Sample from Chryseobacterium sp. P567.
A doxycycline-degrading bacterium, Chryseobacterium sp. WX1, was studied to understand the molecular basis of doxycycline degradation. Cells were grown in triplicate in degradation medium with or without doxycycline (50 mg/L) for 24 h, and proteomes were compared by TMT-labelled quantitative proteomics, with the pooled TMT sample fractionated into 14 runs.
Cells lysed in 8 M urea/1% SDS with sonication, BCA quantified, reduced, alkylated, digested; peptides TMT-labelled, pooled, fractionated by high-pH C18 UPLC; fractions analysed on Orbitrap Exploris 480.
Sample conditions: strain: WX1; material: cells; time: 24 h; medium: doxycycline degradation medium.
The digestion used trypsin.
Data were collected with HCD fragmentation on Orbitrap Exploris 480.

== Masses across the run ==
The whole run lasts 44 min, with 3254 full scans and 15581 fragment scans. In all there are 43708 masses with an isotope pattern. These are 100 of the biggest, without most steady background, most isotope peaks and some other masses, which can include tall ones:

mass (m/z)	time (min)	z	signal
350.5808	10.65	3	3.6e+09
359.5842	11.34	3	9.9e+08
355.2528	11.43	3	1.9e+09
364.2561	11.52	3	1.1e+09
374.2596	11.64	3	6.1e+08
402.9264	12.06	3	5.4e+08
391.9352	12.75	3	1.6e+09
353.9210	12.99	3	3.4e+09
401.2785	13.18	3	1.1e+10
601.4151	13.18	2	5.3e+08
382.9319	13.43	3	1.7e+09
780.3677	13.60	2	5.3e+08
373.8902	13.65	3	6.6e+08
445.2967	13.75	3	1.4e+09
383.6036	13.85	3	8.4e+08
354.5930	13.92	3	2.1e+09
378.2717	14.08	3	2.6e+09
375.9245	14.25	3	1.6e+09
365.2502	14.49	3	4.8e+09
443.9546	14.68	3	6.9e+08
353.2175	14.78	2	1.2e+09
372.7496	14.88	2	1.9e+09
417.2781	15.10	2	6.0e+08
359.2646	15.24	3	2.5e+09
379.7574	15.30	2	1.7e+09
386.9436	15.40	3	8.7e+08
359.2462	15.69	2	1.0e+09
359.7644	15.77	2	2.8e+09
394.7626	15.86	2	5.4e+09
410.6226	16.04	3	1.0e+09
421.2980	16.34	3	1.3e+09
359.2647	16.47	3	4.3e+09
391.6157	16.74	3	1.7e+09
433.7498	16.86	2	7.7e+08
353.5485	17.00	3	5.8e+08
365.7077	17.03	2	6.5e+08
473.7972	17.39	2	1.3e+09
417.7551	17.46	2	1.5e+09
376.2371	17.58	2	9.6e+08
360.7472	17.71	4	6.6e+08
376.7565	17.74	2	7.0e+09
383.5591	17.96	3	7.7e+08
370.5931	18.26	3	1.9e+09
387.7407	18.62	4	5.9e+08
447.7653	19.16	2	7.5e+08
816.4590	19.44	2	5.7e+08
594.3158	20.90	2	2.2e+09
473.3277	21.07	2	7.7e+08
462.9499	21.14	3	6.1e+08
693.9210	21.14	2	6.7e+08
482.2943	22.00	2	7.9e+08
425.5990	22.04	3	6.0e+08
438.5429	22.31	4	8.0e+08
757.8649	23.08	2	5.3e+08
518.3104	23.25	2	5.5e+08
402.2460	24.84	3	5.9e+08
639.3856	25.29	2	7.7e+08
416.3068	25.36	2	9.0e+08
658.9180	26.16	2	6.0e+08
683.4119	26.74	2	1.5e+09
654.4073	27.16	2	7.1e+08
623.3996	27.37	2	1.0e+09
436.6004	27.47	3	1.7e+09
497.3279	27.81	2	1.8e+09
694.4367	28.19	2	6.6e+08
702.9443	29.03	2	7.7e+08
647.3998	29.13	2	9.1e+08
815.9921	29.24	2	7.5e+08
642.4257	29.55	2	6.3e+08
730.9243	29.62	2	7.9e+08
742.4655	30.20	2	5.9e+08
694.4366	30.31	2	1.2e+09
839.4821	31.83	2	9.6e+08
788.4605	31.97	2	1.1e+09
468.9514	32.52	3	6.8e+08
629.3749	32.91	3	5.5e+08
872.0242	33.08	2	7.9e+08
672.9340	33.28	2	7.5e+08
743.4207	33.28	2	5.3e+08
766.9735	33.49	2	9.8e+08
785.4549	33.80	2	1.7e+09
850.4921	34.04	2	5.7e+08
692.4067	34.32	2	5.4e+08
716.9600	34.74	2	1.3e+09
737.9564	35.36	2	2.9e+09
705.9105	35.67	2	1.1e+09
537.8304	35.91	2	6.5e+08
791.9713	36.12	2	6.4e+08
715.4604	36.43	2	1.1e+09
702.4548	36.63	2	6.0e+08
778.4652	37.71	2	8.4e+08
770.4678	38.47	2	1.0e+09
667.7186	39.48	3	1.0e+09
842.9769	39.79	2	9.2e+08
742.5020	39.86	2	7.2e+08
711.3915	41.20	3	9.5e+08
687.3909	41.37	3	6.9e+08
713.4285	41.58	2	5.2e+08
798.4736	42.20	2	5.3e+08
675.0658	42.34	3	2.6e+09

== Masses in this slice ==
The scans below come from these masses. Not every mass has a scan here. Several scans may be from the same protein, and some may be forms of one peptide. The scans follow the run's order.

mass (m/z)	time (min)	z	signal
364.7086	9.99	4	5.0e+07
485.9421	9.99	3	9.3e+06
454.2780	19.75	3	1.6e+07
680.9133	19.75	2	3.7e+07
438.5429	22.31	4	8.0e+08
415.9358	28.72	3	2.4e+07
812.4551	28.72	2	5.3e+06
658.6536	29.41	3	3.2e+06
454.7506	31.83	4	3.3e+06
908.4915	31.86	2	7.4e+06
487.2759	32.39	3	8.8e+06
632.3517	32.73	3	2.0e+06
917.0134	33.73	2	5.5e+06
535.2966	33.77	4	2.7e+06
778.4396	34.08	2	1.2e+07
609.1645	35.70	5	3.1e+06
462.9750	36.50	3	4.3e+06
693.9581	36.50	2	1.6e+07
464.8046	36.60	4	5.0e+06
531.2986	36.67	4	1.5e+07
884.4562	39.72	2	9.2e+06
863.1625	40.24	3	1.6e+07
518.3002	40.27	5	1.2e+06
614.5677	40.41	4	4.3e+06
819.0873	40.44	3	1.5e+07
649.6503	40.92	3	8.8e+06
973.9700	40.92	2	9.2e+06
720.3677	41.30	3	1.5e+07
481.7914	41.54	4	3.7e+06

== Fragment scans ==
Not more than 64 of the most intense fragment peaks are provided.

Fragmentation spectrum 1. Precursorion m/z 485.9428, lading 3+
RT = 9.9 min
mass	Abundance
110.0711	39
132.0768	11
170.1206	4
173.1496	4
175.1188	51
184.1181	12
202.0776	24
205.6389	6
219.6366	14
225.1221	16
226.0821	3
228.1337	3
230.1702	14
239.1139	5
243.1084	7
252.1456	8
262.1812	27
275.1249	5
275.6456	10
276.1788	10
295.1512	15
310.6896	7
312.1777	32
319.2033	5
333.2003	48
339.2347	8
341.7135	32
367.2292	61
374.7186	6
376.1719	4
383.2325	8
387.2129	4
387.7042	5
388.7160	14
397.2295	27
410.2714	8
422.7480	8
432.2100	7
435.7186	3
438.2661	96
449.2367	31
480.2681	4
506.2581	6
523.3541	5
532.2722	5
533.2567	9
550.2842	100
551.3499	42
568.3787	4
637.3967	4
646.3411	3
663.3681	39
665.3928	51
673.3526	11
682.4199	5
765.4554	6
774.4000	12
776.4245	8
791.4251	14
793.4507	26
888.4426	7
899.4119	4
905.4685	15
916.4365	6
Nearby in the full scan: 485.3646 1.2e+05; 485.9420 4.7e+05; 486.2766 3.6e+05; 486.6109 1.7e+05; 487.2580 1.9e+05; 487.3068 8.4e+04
Rank 1: (tmt)-HALNQITHHR (very high, 99%)
Protein: Damage-inducible protein DinB (EU348_19345, A0A411DS84, Chryseobacterium indologenes)
Matched peaks: 110.0711 -> imm H, 175.1188 -> y1, 184.1181 -> b1^2, 219.6366 -> b2^2, 225.1221 -> y3^2, 228.1337 -> internal LN, 230.1702 -> intact tag, 239.1139 -> internal TH, 243.1084 -> internal NQ, 275.1249 -> internal HH, 275.6456 -> y4^2, 276.1788 -> b3^2, 295.1512 -> y2-17, 312.1777 -> y2, 333.2003 -> b4^2, 339.2347 -> a1, 367.2292 -> b1, 376.1719 -> internal THH, 387.2129 -> y6-18^2, 387.7042 -> y6-17^2, 388.7160 -> b5-17^2, 397.2295 -> b5^2, 410.2714 -> a2, 432.2100 -> y3-17, 438.2661 -> b2, 449.2367 -> y3, 480.2681 -> p-17^3, 523.3541 -> a3, 532.2722 -> y4-18, 533.2567 -> y4-17, 550.2842 -> y4, 551.3499 -> b3, 637.3967 -> a4, 646.3411 -> y5-17, 663.3681 -> y5, 665.3928 -> b4, 765.4554 -> a5, 774.4000 -> y6-17, 776.4245 -> b5-17, 791.4251 -> y6, 793.4507 -> b5, 888.4426 -> y7-17, 905.4685 -> y7

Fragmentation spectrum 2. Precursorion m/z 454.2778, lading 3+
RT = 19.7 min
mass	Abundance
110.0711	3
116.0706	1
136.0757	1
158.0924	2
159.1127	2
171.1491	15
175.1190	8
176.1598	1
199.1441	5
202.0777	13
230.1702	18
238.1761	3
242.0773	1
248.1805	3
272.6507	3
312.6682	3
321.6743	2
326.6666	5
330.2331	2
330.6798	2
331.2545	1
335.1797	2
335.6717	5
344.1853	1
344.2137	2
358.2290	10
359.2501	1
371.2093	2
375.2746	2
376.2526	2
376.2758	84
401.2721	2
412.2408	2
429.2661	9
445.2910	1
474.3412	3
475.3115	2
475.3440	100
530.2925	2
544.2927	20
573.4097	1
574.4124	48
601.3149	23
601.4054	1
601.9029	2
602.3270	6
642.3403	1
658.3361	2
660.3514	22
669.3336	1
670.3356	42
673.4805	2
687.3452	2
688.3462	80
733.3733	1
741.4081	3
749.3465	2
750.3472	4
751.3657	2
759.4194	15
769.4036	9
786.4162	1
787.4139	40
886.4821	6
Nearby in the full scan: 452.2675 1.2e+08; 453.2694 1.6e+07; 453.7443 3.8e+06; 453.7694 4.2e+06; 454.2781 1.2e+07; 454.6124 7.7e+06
Rank 1: (tmt)-QADGSVVVK(tmt) (very high, 99%)
Protein: Polyribonucleotide nucleotidyltransferase (pnp, A0A411DQJ8, Chryseobacterium indologenes)
Matched peaks: 171.1491 -> internal VV-28, 199.1441 -> internal VV, 230.1702 -> intact tag, 238.1761 -> y2^2, 330.2331 -> a1, 358.2290 -> b1, 359.2501 -> y1-17, 376.2758 -> y1, 401.2721 -> a2, 412.2408 -> b2-17, 429.2661 -> b2, 475.3440 -> y2, 544.2927 -> b3, 574.4124 -> y3, 601.3149 -> b4, 660.3514 -> a5, 670.3356 -> b5-18, 673.4805 -> y4, 688.3462 -> b5, 759.4194 -> a6, 769.4036 -> b6-18, 787.4139 -> b6, 886.4821 -> b7

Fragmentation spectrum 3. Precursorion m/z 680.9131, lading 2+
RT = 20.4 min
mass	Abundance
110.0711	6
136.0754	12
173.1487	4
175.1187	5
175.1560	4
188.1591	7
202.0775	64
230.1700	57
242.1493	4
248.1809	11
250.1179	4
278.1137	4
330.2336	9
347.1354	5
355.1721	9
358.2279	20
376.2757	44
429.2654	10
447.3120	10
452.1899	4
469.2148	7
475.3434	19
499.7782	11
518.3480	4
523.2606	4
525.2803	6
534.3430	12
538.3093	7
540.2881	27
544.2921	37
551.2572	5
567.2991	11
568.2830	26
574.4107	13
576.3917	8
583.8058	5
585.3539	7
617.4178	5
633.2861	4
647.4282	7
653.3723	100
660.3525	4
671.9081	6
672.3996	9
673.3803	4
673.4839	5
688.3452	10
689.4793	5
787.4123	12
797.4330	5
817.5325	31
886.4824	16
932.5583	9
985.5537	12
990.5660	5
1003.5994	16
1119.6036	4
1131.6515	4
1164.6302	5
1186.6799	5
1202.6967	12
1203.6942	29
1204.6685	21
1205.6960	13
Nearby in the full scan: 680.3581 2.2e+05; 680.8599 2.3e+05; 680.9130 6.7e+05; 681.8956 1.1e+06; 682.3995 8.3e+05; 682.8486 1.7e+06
The same neutral mass as scan 2, in a different charge state. Recurring here: scan 2's b3, b5, b6, b7, y1, y2, y3 and y4.
Rank 1: (tmt)-QADGSVVVK(tmt) (very high, 99%)
Protein: Polyribonucleotide nucleotidyltransferase (pnp, A0A411DQJ8, Chryseobacterium indologenes)
Matched peaks: 230.1700 -> intact tag, 330.2336 -> a1, 358.2279 -> b1, 376.2757 -> y1, 429.2654 -> b2, 475.3434 -> y2, 544.2921 -> b3, 574.4107 -> y3, 660.3525 -> a5, 671.9081 -> p-18^2, 672.3996 -> p-17^2, 673.4839 -> y4, 688.3452 -> b5, 787.4123 -> b6, 817.5325 -> y6, 886.4824 -> b7, 932.5583 -> y7, 985.5537 -> b8, 1003.5994 -> y8

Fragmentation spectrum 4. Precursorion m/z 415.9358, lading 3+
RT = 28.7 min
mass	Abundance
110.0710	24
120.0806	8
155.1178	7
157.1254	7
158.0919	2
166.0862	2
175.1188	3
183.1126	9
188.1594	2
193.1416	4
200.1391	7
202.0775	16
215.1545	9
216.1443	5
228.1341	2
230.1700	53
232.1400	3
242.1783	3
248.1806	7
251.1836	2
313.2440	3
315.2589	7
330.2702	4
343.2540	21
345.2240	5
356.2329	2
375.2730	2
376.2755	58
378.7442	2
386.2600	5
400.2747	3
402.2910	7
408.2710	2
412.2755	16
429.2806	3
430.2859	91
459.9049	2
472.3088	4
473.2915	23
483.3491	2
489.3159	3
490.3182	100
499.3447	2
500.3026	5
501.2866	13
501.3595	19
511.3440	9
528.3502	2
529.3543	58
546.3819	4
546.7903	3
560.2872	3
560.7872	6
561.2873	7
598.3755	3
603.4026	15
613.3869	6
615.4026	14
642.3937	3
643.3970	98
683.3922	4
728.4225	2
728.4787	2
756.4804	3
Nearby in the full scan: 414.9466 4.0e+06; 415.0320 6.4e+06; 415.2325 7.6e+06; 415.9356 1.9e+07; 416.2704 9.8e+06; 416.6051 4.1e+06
Rank 1: (tmt)-LSVNINK(tmt) (high, 90%)
Protein: Pyridoxine 5'-phosphate synthase (pdxJ, A0AAD0YVR1, Chryseobacterium indologenes)
Matched peaks: 200.1391 -> internal NI-28, 228.1341 -> internal NI, 230.1700 -> intact tag, 315.2589 -> a1, 343.2540 -> b1, 376.2755 -> y1, 402.2910 -> a2, 412.2755 -> b2-18, 430.2859 -> b2, 472.3088 -> y2-18, 473.2915 -> y2-17, 490.3182 -> y2, 501.3595 -> a3, 511.3440 -> b3-18, 529.3543 -> b3, 603.4026 -> y3, 615.4026 -> a4, 643.3970 -> b4, 756.4804 -> b5

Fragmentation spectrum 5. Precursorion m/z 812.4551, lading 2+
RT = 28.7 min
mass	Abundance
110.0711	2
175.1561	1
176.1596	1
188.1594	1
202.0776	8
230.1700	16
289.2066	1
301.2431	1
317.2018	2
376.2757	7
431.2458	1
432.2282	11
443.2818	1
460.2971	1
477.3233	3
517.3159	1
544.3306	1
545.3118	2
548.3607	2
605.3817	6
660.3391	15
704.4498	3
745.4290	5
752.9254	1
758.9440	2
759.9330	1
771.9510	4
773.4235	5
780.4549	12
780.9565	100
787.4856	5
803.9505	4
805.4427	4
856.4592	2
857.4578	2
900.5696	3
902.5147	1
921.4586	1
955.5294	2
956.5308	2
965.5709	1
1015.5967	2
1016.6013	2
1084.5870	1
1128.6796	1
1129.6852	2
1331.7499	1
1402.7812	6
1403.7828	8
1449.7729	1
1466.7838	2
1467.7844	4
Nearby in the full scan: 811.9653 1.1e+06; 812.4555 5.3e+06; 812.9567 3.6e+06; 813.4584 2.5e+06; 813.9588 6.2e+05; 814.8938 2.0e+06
Rank 1: (tmt)-SDIDIM(ox)VGATK(tmt) (low, 60%); (tmt)-SDLDIM(ox)VGATK(tmt) (very low, 35%)
The sequence fits with Ile and with Leu.
Protein: Polyribonucleotide nucleotidyltransferase (pnp, A0A411DQJ8, Chryseobacterium indologenes)
Matched peaks (best match): 230.1700 -> intact tag, 289.2066 -> a1, 317.2018 -> b1, 376.2757 -> y1, 432.2282 -> b2, 460.2971 -> y2-17, 477.3233 -> y2, 517.3159 -> a3, 545.3118 -> b3, 548.3607 -> y3, 605.3817 -> y4, 660.3391 -> b4, 704.4498 -> y5, 745.4290 -> a5, 773.4235 -> b5, 780.4549 -> p-64^2, 787.4856 -> y6-64, 856.4592 -> b6-64, 857.4578 -> b6-64 isotope, 900.5696 -> y7-64, 955.5294 -> b7-64, 956.5308 -> b7-64 isotope, 1015.5967 -> y8-64, 1128.6796 -> y9-64

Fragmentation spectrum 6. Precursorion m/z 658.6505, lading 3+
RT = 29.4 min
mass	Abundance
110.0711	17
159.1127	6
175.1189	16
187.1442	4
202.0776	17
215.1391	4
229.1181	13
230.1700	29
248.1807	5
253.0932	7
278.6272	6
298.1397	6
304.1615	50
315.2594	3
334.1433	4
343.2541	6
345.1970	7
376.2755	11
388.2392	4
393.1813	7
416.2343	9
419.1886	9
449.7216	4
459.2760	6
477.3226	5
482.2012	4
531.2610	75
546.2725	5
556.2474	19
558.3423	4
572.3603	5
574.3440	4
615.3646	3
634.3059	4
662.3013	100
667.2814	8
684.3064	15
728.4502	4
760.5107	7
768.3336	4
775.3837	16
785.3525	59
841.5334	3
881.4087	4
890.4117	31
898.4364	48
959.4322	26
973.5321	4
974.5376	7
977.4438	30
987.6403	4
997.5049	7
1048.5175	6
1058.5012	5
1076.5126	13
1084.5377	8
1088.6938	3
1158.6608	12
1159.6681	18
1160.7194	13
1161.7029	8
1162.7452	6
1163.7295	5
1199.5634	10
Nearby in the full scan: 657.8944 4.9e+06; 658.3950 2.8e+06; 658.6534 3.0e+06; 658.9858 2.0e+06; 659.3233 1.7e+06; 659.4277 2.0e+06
Rank 1: (tmt)-DAN(deam)MIDSVITQHDER (very high, 99%)
Protein: Polyribonucleotide nucleotidyltransferase (pnp, A0A411DQJ8, Chryseobacterium indologenes)
Matched peaks: 110.0711 -> imm H, 175.1189 -> y1, 187.1442 -> internal IT-28, 215.1391 -> internal IT, 229.1181 -> internal ID, 230.1700 -> intact tag, 253.0932 -> internal HD, 278.6272 -> y4^2, 304.1615 -> y2, 334.1433 -> y5-17^2, 345.1970 -> b1, 388.2392 -> a2, 393.1813 -> y6^2, 416.2343 -> b2, 419.1886 -> y3, 449.7216 -> y7^2, 482.2012 -> internal TQHD, 531.2610 -> b3, 556.2474 -> y4, 634.3059 -> a4, 662.3013 -> b4, 667.2814 -> y5-17, 684.3064 -> y5, 768.3336 -> y6-17, 775.3837 -> b5, 785.3525 -> y6, 881.4087 -> y7-17, 890.4117 -> b6, 898.4364 -> y7, 959.4322 -> b7-18, 977.4438 -> b7, 997.5049 -> y8, 1048.5175 -> a8, 1058.5012 -> b8-18, 1076.5126 -> b8, 1084.5377 -> y9, 1199.5634 -> y10

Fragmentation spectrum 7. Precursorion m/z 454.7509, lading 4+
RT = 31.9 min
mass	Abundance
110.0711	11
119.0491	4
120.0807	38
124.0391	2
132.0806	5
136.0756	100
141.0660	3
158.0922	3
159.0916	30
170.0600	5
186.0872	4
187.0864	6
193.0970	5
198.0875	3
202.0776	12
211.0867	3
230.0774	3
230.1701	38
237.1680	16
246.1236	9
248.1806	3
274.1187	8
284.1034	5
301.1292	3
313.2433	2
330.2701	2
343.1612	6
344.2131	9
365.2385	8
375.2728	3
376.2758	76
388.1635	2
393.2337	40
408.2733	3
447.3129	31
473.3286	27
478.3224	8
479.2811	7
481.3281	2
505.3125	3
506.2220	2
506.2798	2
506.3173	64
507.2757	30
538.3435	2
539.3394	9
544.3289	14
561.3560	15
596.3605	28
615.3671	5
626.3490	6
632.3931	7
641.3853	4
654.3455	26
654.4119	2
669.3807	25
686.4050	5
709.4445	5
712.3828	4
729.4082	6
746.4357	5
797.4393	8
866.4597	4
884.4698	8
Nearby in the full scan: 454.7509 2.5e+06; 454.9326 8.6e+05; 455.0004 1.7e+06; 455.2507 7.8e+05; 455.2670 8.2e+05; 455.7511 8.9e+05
Rank 1: (tmt)-YLYQSWNANAK(tmt) (very high, 99%)
Protein: Bulb-type lectin domain-containing protein (EU348_09975, A0A411DMD8, Chryseobacterium indologenes)
Matched peaks: 136.0756 -> imm Y, 158.0922 -> internal NA-28, 159.0916 -> imm W, 186.0872 -> internal NA, 230.1701 -> intact tag, 246.1236 -> internal SW-28, 274.1187 -> internal SW, 301.1292 -> internal WN, 365.2385 -> a1, 376.2758 -> y1, 388.1635 -> internal SWN, 393.2337 -> b1, 447.3129 -> y2, 478.3224 -> a2, 506.3173 -> b2, 544.3289 -> y3-17, 561.3560 -> y3, 615.3671 -> y4-17, 632.3931 -> y4, 641.3853 -> a3, 669.3807 -> b3, 712.3828 -> y10^2, 729.4082 -> y5-17, 746.4357 -> y5, 797.4393 -> b4, 866.4597 -> b5-18, 884.4698 -> b5

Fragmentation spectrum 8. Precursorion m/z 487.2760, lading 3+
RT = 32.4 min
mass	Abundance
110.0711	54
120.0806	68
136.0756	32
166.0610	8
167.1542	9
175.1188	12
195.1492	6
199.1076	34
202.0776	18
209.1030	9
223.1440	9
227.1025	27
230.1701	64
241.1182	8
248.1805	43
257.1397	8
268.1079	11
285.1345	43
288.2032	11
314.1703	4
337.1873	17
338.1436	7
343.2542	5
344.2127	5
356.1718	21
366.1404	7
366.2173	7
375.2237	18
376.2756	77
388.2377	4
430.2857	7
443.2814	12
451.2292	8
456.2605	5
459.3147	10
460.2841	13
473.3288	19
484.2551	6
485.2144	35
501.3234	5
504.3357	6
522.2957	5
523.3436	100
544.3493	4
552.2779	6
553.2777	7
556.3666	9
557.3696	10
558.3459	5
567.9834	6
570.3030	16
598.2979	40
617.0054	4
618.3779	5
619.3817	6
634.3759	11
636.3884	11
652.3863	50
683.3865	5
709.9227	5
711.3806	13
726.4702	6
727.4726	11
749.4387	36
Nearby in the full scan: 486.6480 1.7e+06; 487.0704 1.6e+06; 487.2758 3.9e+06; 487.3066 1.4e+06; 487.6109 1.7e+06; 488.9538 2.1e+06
Rank 1: FHAELIPEFK(tmt) (very high, 99%)
Protein: Urocanate hydratase (hutU, A0A411DMG6, Chryseobacterium indologenes)
Matched peaks: 110.0711 -> imm H, 120.0806 -> imm F, 199.1076 -> internal PE-28, 209.1030 -> internal HA, 227.1025 -> internal PE, 230.1701 -> intact tag, 257.1397 -> a2, 285.1345 -> b2, 314.1703 -> internal AEL, 338.1436 -> internal HAE, 356.1718 -> b3, 366.2173 -> y4-18^2, 375.2237 -> y4^2, 376.2756 -> y1, 451.2292 -> internal HAEL, 485.2144 -> b4, 523.3436 -> y2, 570.3030 -> a5, 598.2979 -> b5, 634.3759 -> y3-18, 652.3863 -> y3, 683.3865 -> a6, 711.3806 -> b6, 749.4387 -> y4

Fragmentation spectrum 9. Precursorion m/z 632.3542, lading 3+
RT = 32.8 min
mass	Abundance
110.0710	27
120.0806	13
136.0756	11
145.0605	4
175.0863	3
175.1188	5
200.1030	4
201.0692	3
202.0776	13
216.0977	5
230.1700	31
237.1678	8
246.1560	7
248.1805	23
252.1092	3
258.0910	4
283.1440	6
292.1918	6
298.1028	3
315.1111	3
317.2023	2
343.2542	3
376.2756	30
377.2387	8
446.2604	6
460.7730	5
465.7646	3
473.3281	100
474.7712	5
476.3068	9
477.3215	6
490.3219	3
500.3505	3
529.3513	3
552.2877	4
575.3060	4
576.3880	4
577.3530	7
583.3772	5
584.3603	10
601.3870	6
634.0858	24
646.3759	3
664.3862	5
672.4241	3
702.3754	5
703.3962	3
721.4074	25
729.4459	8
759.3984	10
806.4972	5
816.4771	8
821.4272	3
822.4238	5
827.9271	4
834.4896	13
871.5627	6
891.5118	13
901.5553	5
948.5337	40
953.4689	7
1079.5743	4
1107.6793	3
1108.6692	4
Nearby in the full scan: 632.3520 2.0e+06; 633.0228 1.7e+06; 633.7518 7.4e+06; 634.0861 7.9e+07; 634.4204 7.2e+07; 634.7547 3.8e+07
Rank 1: (tmt)-FVTSGLGGMSGAQPK(tmt) (very high, 99%)
Protein: Urocanate hydratase (hutU, A0A411DMG6, Chryseobacterium indologenes)
Matched peaks: 120.0806 -> imm F, 145.0605 -> internal SG, 200.1030 -> internal AQ, 216.0977 -> internal SGA, 230.1700 -> intact tag, 237.1678 -> y2^2, 376.2756 -> y1, 377.2387 -> b1, 473.3281 -> y2, 476.3068 -> b2, 577.3530 -> b3, 583.3772 -> y3-18, 584.3603 -> y3-17, 601.3870 -> y3, 646.3759 -> b4-18, 664.3862 -> b4, 672.4241 -> y4, 703.3962 -> b5-18, 721.4074 -> b5, 729.4459 -> y5, 806.4972 -> a6, 816.4771 -> y6, 834.4896 -> b6, 891.5118 -> b7, 948.5337 -> b8, 1079.5743 -> b9

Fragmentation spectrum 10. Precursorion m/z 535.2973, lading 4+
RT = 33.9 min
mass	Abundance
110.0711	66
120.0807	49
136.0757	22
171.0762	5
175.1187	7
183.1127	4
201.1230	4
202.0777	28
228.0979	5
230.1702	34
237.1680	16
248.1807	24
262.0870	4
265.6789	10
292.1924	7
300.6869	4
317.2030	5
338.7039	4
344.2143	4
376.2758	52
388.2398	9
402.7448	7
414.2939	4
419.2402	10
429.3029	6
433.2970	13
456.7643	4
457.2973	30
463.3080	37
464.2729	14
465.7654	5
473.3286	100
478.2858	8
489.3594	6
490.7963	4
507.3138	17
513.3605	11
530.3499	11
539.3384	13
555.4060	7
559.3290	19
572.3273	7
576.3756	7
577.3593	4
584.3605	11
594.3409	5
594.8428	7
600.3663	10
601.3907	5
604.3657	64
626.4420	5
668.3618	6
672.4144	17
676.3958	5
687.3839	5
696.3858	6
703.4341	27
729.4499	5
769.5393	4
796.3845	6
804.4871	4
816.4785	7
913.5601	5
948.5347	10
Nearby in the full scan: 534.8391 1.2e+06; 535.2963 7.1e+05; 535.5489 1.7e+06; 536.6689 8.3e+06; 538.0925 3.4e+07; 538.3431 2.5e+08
Against scan 9, the neutral mass is about 243.12 Da heavier. The peaks in common include that scan's y1, y2, y2^2, y3, y5 and y6.
Rank 1: (tmt)-GGLFVTSGLGGM(ox)SGAQPK(tmt) (very high, 99%)
Protein: Urocanate hydratase (hutU, A0A411DMG6, Chryseobacterium indologenes)
Matched peaks: 120.0807 -> imm F, 183.1127 -> internal VT-18, 201.1230 -> internal VT, 230.1702 -> intact tag, 237.1680 -> y2^2, 262.0870 -> internal GGM(ox), 344.2143 -> b2, 376.2758 -> y1, 429.3029 -> a3, 457.2973 -> b3, 473.3286 -> y2, 584.3605 -> y3-17, 601.3907 -> y3, 604.3657 -> b4, 703.4341 -> b5, 729.4499 -> y5, 804.4871 -> b6, 816.4785 -> y6, 948.5347 -> b8

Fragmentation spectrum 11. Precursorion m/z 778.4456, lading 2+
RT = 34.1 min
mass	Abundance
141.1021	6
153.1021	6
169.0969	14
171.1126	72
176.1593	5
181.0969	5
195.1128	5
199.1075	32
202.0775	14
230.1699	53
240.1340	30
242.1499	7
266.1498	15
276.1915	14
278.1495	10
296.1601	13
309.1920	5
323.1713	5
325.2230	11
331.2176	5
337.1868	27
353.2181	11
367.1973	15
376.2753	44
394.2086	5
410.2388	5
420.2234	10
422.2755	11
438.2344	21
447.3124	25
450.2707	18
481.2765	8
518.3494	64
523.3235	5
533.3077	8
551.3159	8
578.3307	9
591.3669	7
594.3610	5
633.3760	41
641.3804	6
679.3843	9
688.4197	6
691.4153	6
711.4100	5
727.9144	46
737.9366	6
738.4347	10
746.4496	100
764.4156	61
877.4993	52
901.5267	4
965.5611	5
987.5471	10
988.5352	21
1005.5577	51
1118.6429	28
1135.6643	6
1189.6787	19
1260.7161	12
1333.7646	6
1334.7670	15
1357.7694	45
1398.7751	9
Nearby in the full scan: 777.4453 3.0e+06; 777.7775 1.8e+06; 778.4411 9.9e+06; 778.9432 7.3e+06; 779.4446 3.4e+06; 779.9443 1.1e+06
Rank 1: TPPAAIQLMDAAK(tmt) (high, 90%)
Protein: Large ribosomal subunit protein uL11 (rplK, A0A411DI42, Chryseobacterium indologenes)
Matched peaks: 141.1021 -> internal PA-28, 169.0969 -> internal PA, 171.1126 -> a2, 181.0969 -> b2-18, 195.1128 -> internal PP, 199.1075 -> b2, 230.1699 -> intact tag, 240.1340 -> internal PAA, 242.1499 -> internal IQ, 266.1498 -> internal PPA, 278.1495 -> b3-18, 296.1601 -> b3, 337.1868 -> internal PPAA, 353.2181 -> internal PAAI, 367.1973 -> b4, 376.2753 -> y1, 410.2388 -> a5, 420.2234 -> b5-18, 438.2344 -> b5, 447.3124 -> y2, 450.2707 -> internal PPAAI, 481.2765 -> internal PAAIQ, 518.3494 -> y3, 523.3235 -> a6, 533.3077 -> b6-18, 551.3159 -> b6, 578.3307 -> internal PPAAIQ, 594.3610 -> internal PAAIQL, 633.3760 -> y4, 727.9144 -> y12^2, 764.4156 -> y5, 877.4993 -> y6, 987.5471 -> y7-18, 988.5352 -> y7-17, 1005.5577 -> y7, 1118.6429 -> y8, 1189.6787 -> y9, 1260.7161 -> y10, 1357.7694 -> y11

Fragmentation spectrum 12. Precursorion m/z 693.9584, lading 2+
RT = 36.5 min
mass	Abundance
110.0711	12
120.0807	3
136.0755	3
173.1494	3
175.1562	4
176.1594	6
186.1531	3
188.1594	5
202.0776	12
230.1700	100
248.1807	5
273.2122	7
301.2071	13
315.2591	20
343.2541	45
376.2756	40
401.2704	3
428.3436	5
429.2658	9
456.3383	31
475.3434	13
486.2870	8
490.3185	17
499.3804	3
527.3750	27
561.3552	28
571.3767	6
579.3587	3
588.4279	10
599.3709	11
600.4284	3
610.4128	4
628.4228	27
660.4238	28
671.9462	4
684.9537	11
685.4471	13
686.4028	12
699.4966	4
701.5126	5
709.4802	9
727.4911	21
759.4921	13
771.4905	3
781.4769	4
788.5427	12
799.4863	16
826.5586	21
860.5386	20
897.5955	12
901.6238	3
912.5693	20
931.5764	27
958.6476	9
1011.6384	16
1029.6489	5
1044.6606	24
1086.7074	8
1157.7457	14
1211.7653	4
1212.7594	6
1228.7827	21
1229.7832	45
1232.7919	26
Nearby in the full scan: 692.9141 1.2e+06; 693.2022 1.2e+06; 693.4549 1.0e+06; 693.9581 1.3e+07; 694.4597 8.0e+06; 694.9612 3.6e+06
Rank 1: (tmt)-LLATVVANK(tmt) (very high, 99%)
Protein: Polyribonucleotide nucleotidyltransferase (pnp, A0A411DQJ8, Chryseobacterium indologenes)
Matched peaks: 230.1700 -> intact tag, 315.2591 -> a1, 343.2541 -> b1, 376.2756 -> y1, 428.3436 -> a2, 456.3383 -> b2, 490.3185 -> y2, 499.3804 -> a3, 527.3750 -> b3, 561.3552 -> y3, 600.4284 -> a4, 610.4128 -> b4-18, 628.4228 -> b4, 660.4238 -> y4, 684.9537 -> p-18^2, 685.4471 -> p-17^2, 699.4966 -> a5, 709.4802 -> b5-18, 727.4911 -> b5, 759.4921 -> y5, 826.5586 -> b6, 860.5386 -> y6, 897.5955 -> b7, 931.5764 -> y7, 1011.6384 -> b8, 1044.6606 -> y8

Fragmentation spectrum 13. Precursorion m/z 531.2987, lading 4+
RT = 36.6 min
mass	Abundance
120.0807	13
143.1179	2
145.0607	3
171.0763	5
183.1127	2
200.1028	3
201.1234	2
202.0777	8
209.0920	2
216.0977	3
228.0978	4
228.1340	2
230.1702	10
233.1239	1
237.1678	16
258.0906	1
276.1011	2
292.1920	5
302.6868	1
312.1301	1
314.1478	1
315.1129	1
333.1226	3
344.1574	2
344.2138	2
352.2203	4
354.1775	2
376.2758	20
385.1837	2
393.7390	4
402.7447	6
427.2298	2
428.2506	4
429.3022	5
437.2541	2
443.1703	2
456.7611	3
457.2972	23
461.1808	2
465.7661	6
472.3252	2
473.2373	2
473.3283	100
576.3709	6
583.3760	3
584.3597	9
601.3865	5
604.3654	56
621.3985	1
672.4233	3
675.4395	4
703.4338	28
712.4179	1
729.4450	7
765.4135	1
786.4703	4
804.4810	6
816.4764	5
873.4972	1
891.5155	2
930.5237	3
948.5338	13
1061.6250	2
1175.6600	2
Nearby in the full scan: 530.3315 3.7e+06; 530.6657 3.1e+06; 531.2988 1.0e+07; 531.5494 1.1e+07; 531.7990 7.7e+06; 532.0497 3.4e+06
Relative to scan 10, the neutral mass is about 15.99 Da lighter. The peaks in common include scan 10's b6, b8, y1, y2, y2^2, y3, y5 and y6.
Rank 1: (tmt)-GGLFVTSGLGGMSGAQPK(tmt) (very high, 99%)
Protein: Urocanate hydratase (hutU, A0A411DMG6, Chryseobacterium indologenes)
Matched peaks: 120.0807 -> imm F, 145.0607 -> internal SG, 183.1127 -> internal VT-18, 200.1028 -> internal AQ, 201.1234 -> internal VT, 216.0977 -> internal SGA, 228.1340 -> internal GLG, 230.1702 -> intact tag, 237.1678 -> y2^2, 258.0906 -> internal GMS-18, 276.1011 -> internal GMS, 333.1226 -> internal GGMS, 344.1574 -> internal SGAQ, 344.2138 -> b2, 354.1775 -> internal GAQP, 376.2758 -> y1, 429.3022 -> a3, 457.2972 -> b3, 473.3283 -> y2, 576.3709 -> a4, 583.3760 -> y3-18, 584.3597 -> y3-17, 601.3865 -> y3, 604.3654 -> b4, 672.4233 -> y4, 675.4395 -> a5, 703.4338 -> b5, 712.4179 -> y5-17, 729.4450 -> y5, 786.4703 -> b6-18, 804.4810 -> b6, 816.4764 -> y6, 873.4972 -> b7-18, 891.5155 -> b7, 930.5237 -> b8-18, 948.5338 -> b8, 1061.6250 -> b9, 1175.6600 -> b11

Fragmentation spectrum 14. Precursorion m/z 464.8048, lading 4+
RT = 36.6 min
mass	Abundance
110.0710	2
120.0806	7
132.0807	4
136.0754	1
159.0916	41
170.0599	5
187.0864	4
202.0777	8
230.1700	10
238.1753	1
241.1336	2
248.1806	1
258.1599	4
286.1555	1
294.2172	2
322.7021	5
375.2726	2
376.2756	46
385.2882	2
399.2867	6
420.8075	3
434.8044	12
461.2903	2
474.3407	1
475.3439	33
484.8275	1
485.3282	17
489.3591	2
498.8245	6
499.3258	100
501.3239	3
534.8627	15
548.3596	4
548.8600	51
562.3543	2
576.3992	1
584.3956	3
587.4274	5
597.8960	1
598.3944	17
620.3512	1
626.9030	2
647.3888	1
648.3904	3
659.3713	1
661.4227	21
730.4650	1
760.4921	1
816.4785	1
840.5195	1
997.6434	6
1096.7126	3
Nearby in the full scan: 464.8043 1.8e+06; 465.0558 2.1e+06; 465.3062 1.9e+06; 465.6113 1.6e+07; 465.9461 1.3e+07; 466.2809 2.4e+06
Rank 1: (tmt)-K(tmt)PLAEVVWVK(tmt) (very high, 99%)
Protein: Phthiocerol/phthiodiolone dimycocerosyl transferase (EU348_06910, A0A411DKP1, Chryseobacterium indologenes)
Matched peaks: 159.0916 -> imm W, 230.1700 -> intact tag, 238.1753 -> y2^2, 258.1599 -> internal VW-28, 286.1555 -> internal VW, 294.2172 -> b1^2, 322.7021 -> y3-17^2, 376.2756 -> y1, 399.2867 -> b3^2, 434.8044 -> b4^2, 475.3439 -> y2, 499.3258 -> b5^2, 548.8600 -> b6^2, 587.4274 -> b1, 598.3944 -> b7^2, 661.4227 -> y3, 760.4921 -> y4, 997.6434 -> b5, 1096.7126 -> b6

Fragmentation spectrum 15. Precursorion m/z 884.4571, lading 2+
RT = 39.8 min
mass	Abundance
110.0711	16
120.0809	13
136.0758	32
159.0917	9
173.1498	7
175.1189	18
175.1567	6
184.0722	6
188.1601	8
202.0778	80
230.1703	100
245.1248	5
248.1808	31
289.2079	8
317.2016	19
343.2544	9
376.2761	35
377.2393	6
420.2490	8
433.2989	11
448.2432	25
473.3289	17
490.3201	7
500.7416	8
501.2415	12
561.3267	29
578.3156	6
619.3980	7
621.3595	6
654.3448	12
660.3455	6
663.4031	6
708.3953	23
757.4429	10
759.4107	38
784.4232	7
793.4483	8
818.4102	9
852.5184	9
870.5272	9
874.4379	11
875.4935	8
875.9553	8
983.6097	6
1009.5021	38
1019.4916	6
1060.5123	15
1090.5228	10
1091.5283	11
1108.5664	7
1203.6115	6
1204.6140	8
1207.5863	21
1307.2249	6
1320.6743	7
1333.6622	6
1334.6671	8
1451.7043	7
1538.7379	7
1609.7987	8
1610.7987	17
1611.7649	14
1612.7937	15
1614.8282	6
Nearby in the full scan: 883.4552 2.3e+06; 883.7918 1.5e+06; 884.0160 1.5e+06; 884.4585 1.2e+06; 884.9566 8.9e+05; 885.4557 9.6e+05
Rank 1: (tmt)-SMLFWDVNNGISR (very high, 99%)
Protein: Urocanate hydratase (hutU, A0A411DMG6, Chryseobacterium indologenes)
Matched peaks: 120.0809 -> imm F, 159.0917 -> imm W, 175.1189 -> y1, 230.1703 -> intact tag, 245.1248 -> y2-17, 289.2079 -> a1, 317.2016 -> b1, 420.2490 -> a2, 448.2432 -> b2, 561.3267 -> b3, 660.3455 -> y6, 708.3953 -> b4, 759.4107 -> y7, 874.4379 -> y8, 1009.5021 -> b6, 1060.5123 -> y9, 1108.5664 -> b7, 1207.5863 -> y10, 1320.6743 -> y11, 1451.7043 -> y12

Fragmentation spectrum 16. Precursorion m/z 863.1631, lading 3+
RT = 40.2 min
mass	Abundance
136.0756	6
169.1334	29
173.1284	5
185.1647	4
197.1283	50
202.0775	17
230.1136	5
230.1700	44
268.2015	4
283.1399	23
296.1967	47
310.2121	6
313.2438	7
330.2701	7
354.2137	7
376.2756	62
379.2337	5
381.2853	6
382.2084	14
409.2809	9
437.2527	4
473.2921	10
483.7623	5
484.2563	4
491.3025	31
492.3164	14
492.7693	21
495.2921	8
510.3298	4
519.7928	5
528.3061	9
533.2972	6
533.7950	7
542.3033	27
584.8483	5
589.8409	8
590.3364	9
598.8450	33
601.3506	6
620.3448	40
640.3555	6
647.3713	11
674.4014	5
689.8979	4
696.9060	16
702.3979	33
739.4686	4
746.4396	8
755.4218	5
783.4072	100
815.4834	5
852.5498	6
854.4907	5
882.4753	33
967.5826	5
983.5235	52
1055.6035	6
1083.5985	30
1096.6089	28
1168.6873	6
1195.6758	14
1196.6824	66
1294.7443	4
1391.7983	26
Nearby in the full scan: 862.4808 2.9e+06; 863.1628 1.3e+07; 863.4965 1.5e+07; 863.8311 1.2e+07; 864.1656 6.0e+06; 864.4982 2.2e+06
Rank 1: TQDK(tmt)PGQVLPVVITVYEDK(tmt) (very high, 99%)
Protein: Large ribosomal subunit protein uL11 (rplK, A0A411DI42, Chryseobacterium indologenes)
Matched peaks: 136.0756 -> imm Y, 169.1334 -> internal PV-28, 197.1283 -> internal PV, 230.1136 -> b2, 230.1700 -> intact tag, 283.1399 -> internal PGQ, 296.1967 -> internal PVV, 310.2121 -> internal VLP, 376.2756 -> y1, 382.2084 -> internal PGQV, 409.2809 -> internal VLPV, 473.2921 -> y2-18, 483.7623 -> b7-18^2, 484.2563 -> b7-17^2, 491.3025 -> y2, 492.7693 -> b7^2, 495.2921 -> internal PGQVL, 510.3298 -> internal PVVIT, 533.2972 -> b8-18^2, 533.7950 -> b8-17^2, 542.3033 -> b8^2, 589.8409 -> b9-18^2, 590.3364 -> b9-17^2, 598.8450 -> b9^2, 601.3506 -> internal QDK(tmt), 620.3448 -> y3, 647.3713 -> b10^2, 674.4014 -> a4, 696.9060 -> b11^2, 702.3979 -> b4, 746.4396 -> b12^2, 783.4072 -> y4, 882.4753 -> y5, 983.5235 -> y6, 1055.6035 -> a8, 1083.5985 -> b8, 1096.6089 -> y7, 1168.6873 -> a9, 1195.6758 -> y8, 1196.6824 -> b9, 1294.7443 -> y9, 1391.7983 -> y10

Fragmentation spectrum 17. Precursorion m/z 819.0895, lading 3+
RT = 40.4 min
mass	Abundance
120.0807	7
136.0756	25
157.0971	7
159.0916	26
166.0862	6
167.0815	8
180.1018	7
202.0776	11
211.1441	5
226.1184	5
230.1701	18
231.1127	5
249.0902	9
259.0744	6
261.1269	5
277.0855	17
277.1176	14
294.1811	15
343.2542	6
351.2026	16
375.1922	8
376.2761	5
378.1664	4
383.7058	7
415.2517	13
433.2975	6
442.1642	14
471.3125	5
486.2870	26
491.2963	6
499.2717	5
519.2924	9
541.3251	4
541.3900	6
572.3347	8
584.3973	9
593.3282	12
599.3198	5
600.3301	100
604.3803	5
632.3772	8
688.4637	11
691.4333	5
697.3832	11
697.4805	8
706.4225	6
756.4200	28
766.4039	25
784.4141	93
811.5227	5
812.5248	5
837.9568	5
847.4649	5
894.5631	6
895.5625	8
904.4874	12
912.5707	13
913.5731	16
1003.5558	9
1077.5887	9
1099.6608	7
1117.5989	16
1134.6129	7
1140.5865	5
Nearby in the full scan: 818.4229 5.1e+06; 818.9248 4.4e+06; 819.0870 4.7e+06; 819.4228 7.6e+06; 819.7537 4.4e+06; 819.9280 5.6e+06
Rank 1: (tmt)-GGAANPSPPVGPALGSAGVNIM(ox)EF (high, 90%)
Protein: Large ribosomal subunit protein uL11 (rplK, A0A411DI42, Chryseobacterium indologenes)
Matched peaks: 120.0807 -> imm F, 157.0971 -> internal VG, 166.0862 -> y1, 226.1184 -> internal GPA, 230.1701 -> intact tag, 249.0902 -> internal M(ox)E-28, 259.0744 -> internal M(ox)E-18, 261.1269 -> internal IM(ox), 277.0855 -> internal M(ox)E, 277.1176 -> y2-18, 294.1811 -> internal PPV, 351.2026 -> internal PPVG, 378.1664 -> y3-64, 415.2517 -> b3, 442.1642 -> y3, 486.2870 -> b4, 519.2924 -> internal PPVGPA, 572.3347 -> a5, 600.3301 -> b5, 697.3832 -> b6, 756.4200 -> a7, 766.4039 -> b7-18, 784.4141 -> b7, 1077.5887 -> b10, 1134.6129 -> b11

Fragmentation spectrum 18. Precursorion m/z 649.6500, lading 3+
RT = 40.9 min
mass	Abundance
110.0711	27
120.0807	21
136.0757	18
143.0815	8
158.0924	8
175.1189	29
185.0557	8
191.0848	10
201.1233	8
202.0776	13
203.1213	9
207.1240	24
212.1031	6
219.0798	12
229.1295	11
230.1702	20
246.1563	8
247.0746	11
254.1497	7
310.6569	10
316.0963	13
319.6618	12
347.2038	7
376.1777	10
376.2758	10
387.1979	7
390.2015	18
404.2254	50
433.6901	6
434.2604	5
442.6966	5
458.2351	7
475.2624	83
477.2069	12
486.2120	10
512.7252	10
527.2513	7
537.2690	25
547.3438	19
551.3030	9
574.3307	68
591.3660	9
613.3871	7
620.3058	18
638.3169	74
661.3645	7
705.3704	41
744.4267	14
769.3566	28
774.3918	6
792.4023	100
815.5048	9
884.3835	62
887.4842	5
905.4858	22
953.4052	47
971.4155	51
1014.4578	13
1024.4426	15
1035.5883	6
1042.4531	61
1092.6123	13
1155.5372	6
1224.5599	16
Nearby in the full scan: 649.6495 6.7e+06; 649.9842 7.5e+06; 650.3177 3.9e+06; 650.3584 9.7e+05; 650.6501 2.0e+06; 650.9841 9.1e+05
Rank 1: (tmt)-C(cam)FTMDSALSMVAGTAR (very high, 99%)
Protein: Large ribosomal subunit protein uL11 (rplK, A0A411DI42, Chryseobacterium indologenes)
Matched peaks: 120.0807 -> imm F, 158.0924 -> y1-17, 175.1189 -> y1, 191.0848 -> internal SM-28, 201.1233 -> internal LS, 219.0798 -> internal SM, 229.1295 -> y2-17, 230.1702 -> intact tag, 246.1563 -> y2, 247.0746 -> internal MD, 347.2038 -> y3, 387.1979 -> y4-17, 390.2015 -> b1, 404.2254 -> y4, 458.2351 -> y5-17, 475.2624 -> y5, 537.2690 -> b2, 574.3307 -> y6, 620.3058 -> b3-18, 638.3169 -> b3, 705.3704 -> y7, 769.3566 -> b4, 774.3918 -> y8-18, 792.4023 -> y8, 884.3835 -> b5, 887.4842 -> y9-18, 905.4858 -> y9, 953.4052 -> b6-18, 971.4155 -> b6, 1014.4578 -> a7, 1024.4426 -> b7-18, 1042.4531 -> b7, 1155.5372 -> b8, 1224.5599 -> b9-18

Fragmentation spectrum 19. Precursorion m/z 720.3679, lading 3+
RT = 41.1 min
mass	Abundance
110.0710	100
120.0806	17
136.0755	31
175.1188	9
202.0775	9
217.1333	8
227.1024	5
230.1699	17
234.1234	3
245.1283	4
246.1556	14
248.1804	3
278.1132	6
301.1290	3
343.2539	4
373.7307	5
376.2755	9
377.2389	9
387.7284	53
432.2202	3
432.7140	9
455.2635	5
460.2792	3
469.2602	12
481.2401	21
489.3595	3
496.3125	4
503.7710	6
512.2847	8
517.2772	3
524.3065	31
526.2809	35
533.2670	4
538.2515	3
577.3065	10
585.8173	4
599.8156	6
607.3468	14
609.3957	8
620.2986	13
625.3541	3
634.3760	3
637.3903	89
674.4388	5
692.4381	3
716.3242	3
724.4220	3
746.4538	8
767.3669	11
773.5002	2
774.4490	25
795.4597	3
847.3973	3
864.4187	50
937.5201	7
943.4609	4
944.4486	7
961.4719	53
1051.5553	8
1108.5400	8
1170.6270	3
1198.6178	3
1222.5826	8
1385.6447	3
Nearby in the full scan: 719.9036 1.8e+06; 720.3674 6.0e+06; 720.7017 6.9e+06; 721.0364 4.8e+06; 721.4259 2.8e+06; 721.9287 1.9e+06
Rank 1: (tmt)-FFLHYNFPPFSTGEAR (very high, 99%)
Protein: Polyribonucleotide nucleotidyltransferase (pnp, A0A411DQJ8, Chryseobacterium indologenes)
Matched peaks: 110.0710 -> imm H, 120.0806 -> imm F, 136.0755 -> imm Y, 175.1188 -> y1, 217.1333 -> internal FP-28, 230.1699 -> intact tag, 245.1283 -> internal FP, 246.1556 -> y2, 278.1132 -> internal YN, 301.1290 -> internal HY, 377.2389 -> b1, 387.7284 -> b4^2, 432.2202 -> y4, 432.7140 -> y8^2, 469.2602 -> b5^2, 481.2401 -> y9^2, 496.3125 -> a2, 517.2772 -> b6-18^2, 524.3065 -> b2, 526.2809 -> b6^2, 533.2670 -> y5, 599.8156 -> b7^2, 609.3957 -> a3, 620.2986 -> y6, 637.3903 -> b3, 746.4538 -> a4, 767.3669 -> y7, 774.4490 -> b4, 847.3973 -> y8-17, 864.4187 -> y8, 937.5201 -> b5, 943.4609 -> y9-18, 944.4486 -> y9-17, 961.4719 -> y9, 1051.5553 -> b6, 1108.5400 -> y10, 1170.6270 -> a7, 1198.6178 -> b7, 1222.5826 -> y11, 1385.6447 -> y12

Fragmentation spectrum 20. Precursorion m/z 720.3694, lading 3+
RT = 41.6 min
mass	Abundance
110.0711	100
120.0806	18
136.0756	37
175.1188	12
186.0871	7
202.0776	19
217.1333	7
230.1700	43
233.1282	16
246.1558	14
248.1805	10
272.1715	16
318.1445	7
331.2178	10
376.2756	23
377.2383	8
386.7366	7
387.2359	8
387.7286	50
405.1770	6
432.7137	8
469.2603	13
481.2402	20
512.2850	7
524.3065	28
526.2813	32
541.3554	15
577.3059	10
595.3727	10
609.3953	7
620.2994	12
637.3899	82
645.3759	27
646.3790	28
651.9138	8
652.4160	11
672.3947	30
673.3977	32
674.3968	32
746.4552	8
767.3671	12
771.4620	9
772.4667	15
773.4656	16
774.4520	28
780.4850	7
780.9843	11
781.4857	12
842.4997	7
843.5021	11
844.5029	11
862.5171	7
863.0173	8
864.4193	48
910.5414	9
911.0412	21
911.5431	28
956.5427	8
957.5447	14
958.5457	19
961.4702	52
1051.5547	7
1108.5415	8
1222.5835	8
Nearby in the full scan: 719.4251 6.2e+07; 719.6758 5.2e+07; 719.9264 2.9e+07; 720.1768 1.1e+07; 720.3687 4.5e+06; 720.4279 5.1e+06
Same precursor as scan 19. Shared peaks include that scan's y6, y7, y8, y8^2, y9, y9^2, y10 and y11.
Rank 1: (tmt)-FFLHYNFPPFSTGEAR (very high, 99%)
Protein: Polyribonucleotide nucleotidyltransferase (pnp, A0A411DQJ8, Chryseobacterium indologenes)
Matched peaks: 110.0711 -> imm H, 120.0806 -> imm F, 136.0756 -> imm Y, 175.1188 -> y1, 230.1700 -> intact tag, 246.1558 -> y2, 377.2383 -> b1, 387.7286 -> b4^2, 432.7137 -> y8^2, 469.2603 -> b5^2, 481.2402 -> y9^2, 524.3065 -> b2, 526.2813 -> b6^2, 609.3953 -> a3, 620.2994 -> y6, 637.3899 -> b3, 746.4552 -> a4, 767.3671 -> y7, 774.4520 -> b4, 864.4193 -> y8, 961.4702 -> y9, 1051.5547 -> b6, 1108.5415 -> y10, 1222.5835 -> y11

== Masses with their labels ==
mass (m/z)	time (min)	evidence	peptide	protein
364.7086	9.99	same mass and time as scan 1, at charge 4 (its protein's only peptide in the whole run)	(tmt)-HALNQITHHR	Damage-inducible protein DinB (A0A411DS84) (rests on one peptide)
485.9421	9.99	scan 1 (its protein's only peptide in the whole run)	(tmt)-HALNQITHHR	Damage-inducible protein DinB (A0A411DS84) (rests on one peptide)
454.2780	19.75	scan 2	(tmt)-QADGSVVVK(tmt)	pnp
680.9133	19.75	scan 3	(tmt)-QADGSVVVK(tmt)	pnp
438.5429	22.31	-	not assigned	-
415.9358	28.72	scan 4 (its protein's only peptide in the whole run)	(tmt)-LSVNINK(tmt)	pdxJ (rests on one peptide)
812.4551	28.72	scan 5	(tmt)-SDIDIM(ox)VGATK(tmt) (I or L uncertain)	pnp
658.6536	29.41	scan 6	(tmt)-DAN(deam)MIDSVITQHDER	pnp
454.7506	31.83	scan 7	(tmt)-YLYQSWNANAK(tmt)	Bulb-type lectin domain-containing protein (A0A411DMD8)
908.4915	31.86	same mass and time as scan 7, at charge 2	(tmt)-YLYQSWNANAK(tmt)	Bulb-type lectin domain-containing protein (A0A411DMD8)
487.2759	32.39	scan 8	FHAELIPEFK(tmt)	hutU
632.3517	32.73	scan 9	(tmt)-FVTSGLGGMSGAQPK(tmt)	hutU
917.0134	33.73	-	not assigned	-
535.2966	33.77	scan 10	(tmt)-GGLFVTSGLGGM(ox)SGAQPK(tmt)	hutU
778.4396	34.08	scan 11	TPPAAIQLMDAAK(tmt)	rplK
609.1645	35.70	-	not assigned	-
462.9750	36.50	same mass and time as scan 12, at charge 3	(tmt)-LLATVVANK(tmt)	pnp
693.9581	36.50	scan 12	(tmt)-LLATVVANK(tmt)	pnp
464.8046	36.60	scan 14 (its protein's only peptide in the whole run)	(tmt)-K(tmt)PLAEVVWVK(tmt)	Phthiocerol/phthiodiolone dimycocerosyl transferase (A0A411DKP1) (rests on one peptide)
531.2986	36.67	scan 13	(tmt)-GGLFVTSGLGGMSGAQPK(tmt)	hutU
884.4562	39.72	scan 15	(tmt)-SMLFWDVNNGISR	hutU
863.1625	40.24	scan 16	TQDK(tmt)PGQVLPVVITVYEDK(tmt)	rplK
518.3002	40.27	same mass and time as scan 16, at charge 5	TQDK(tmt)PGQVLPVVITVYEDK(tmt)	rplK
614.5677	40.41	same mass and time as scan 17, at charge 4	(tmt)-GGAANPSPPVGPALGSAGVNIM(ox)EF	rplK
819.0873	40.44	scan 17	(tmt)-GGAANPSPPVGPALGSAGVNIM(ox)EF	rplK
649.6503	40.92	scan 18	(tmt)-C(cam)FTMDSALSMVAGTAR	rplK
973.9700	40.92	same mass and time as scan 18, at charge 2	(tmt)-C(cam)FTMDSALSMVAGTAR	rplK
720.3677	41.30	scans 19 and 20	(tmt)-FFLHYNFPPFSTGEAR	pnp
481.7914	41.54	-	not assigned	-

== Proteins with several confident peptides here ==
- Scans 2, 3, 5, 6, 12, 19 and 20: 5 peptides of Polyribonucleotide nucleotidyltransferase (pnp, A0A411DQJ8, Chryseobacterium indologenes). These scans cover residues 29-37, 43-51, 176-186 and 369-399 of its 751 residues.
- Scans 8, 9, 10, 13 and 15: 4 peptides of Urocanate hydratase (hutU, A0A411DMG6, Chryseobacterium indologenes). These scans cover residues 55-64, 238-255 and 613-625 of its 661 residues.
- Scans 11, 16, 17 and 18: 4 peptides of Large ribosomal subunit protein uL11 (rplK, A0A411DI42, Chryseobacterium indologenes). These scans cover residues 15-38, 46-64, 72-84 and 118-133 of its 147 residues.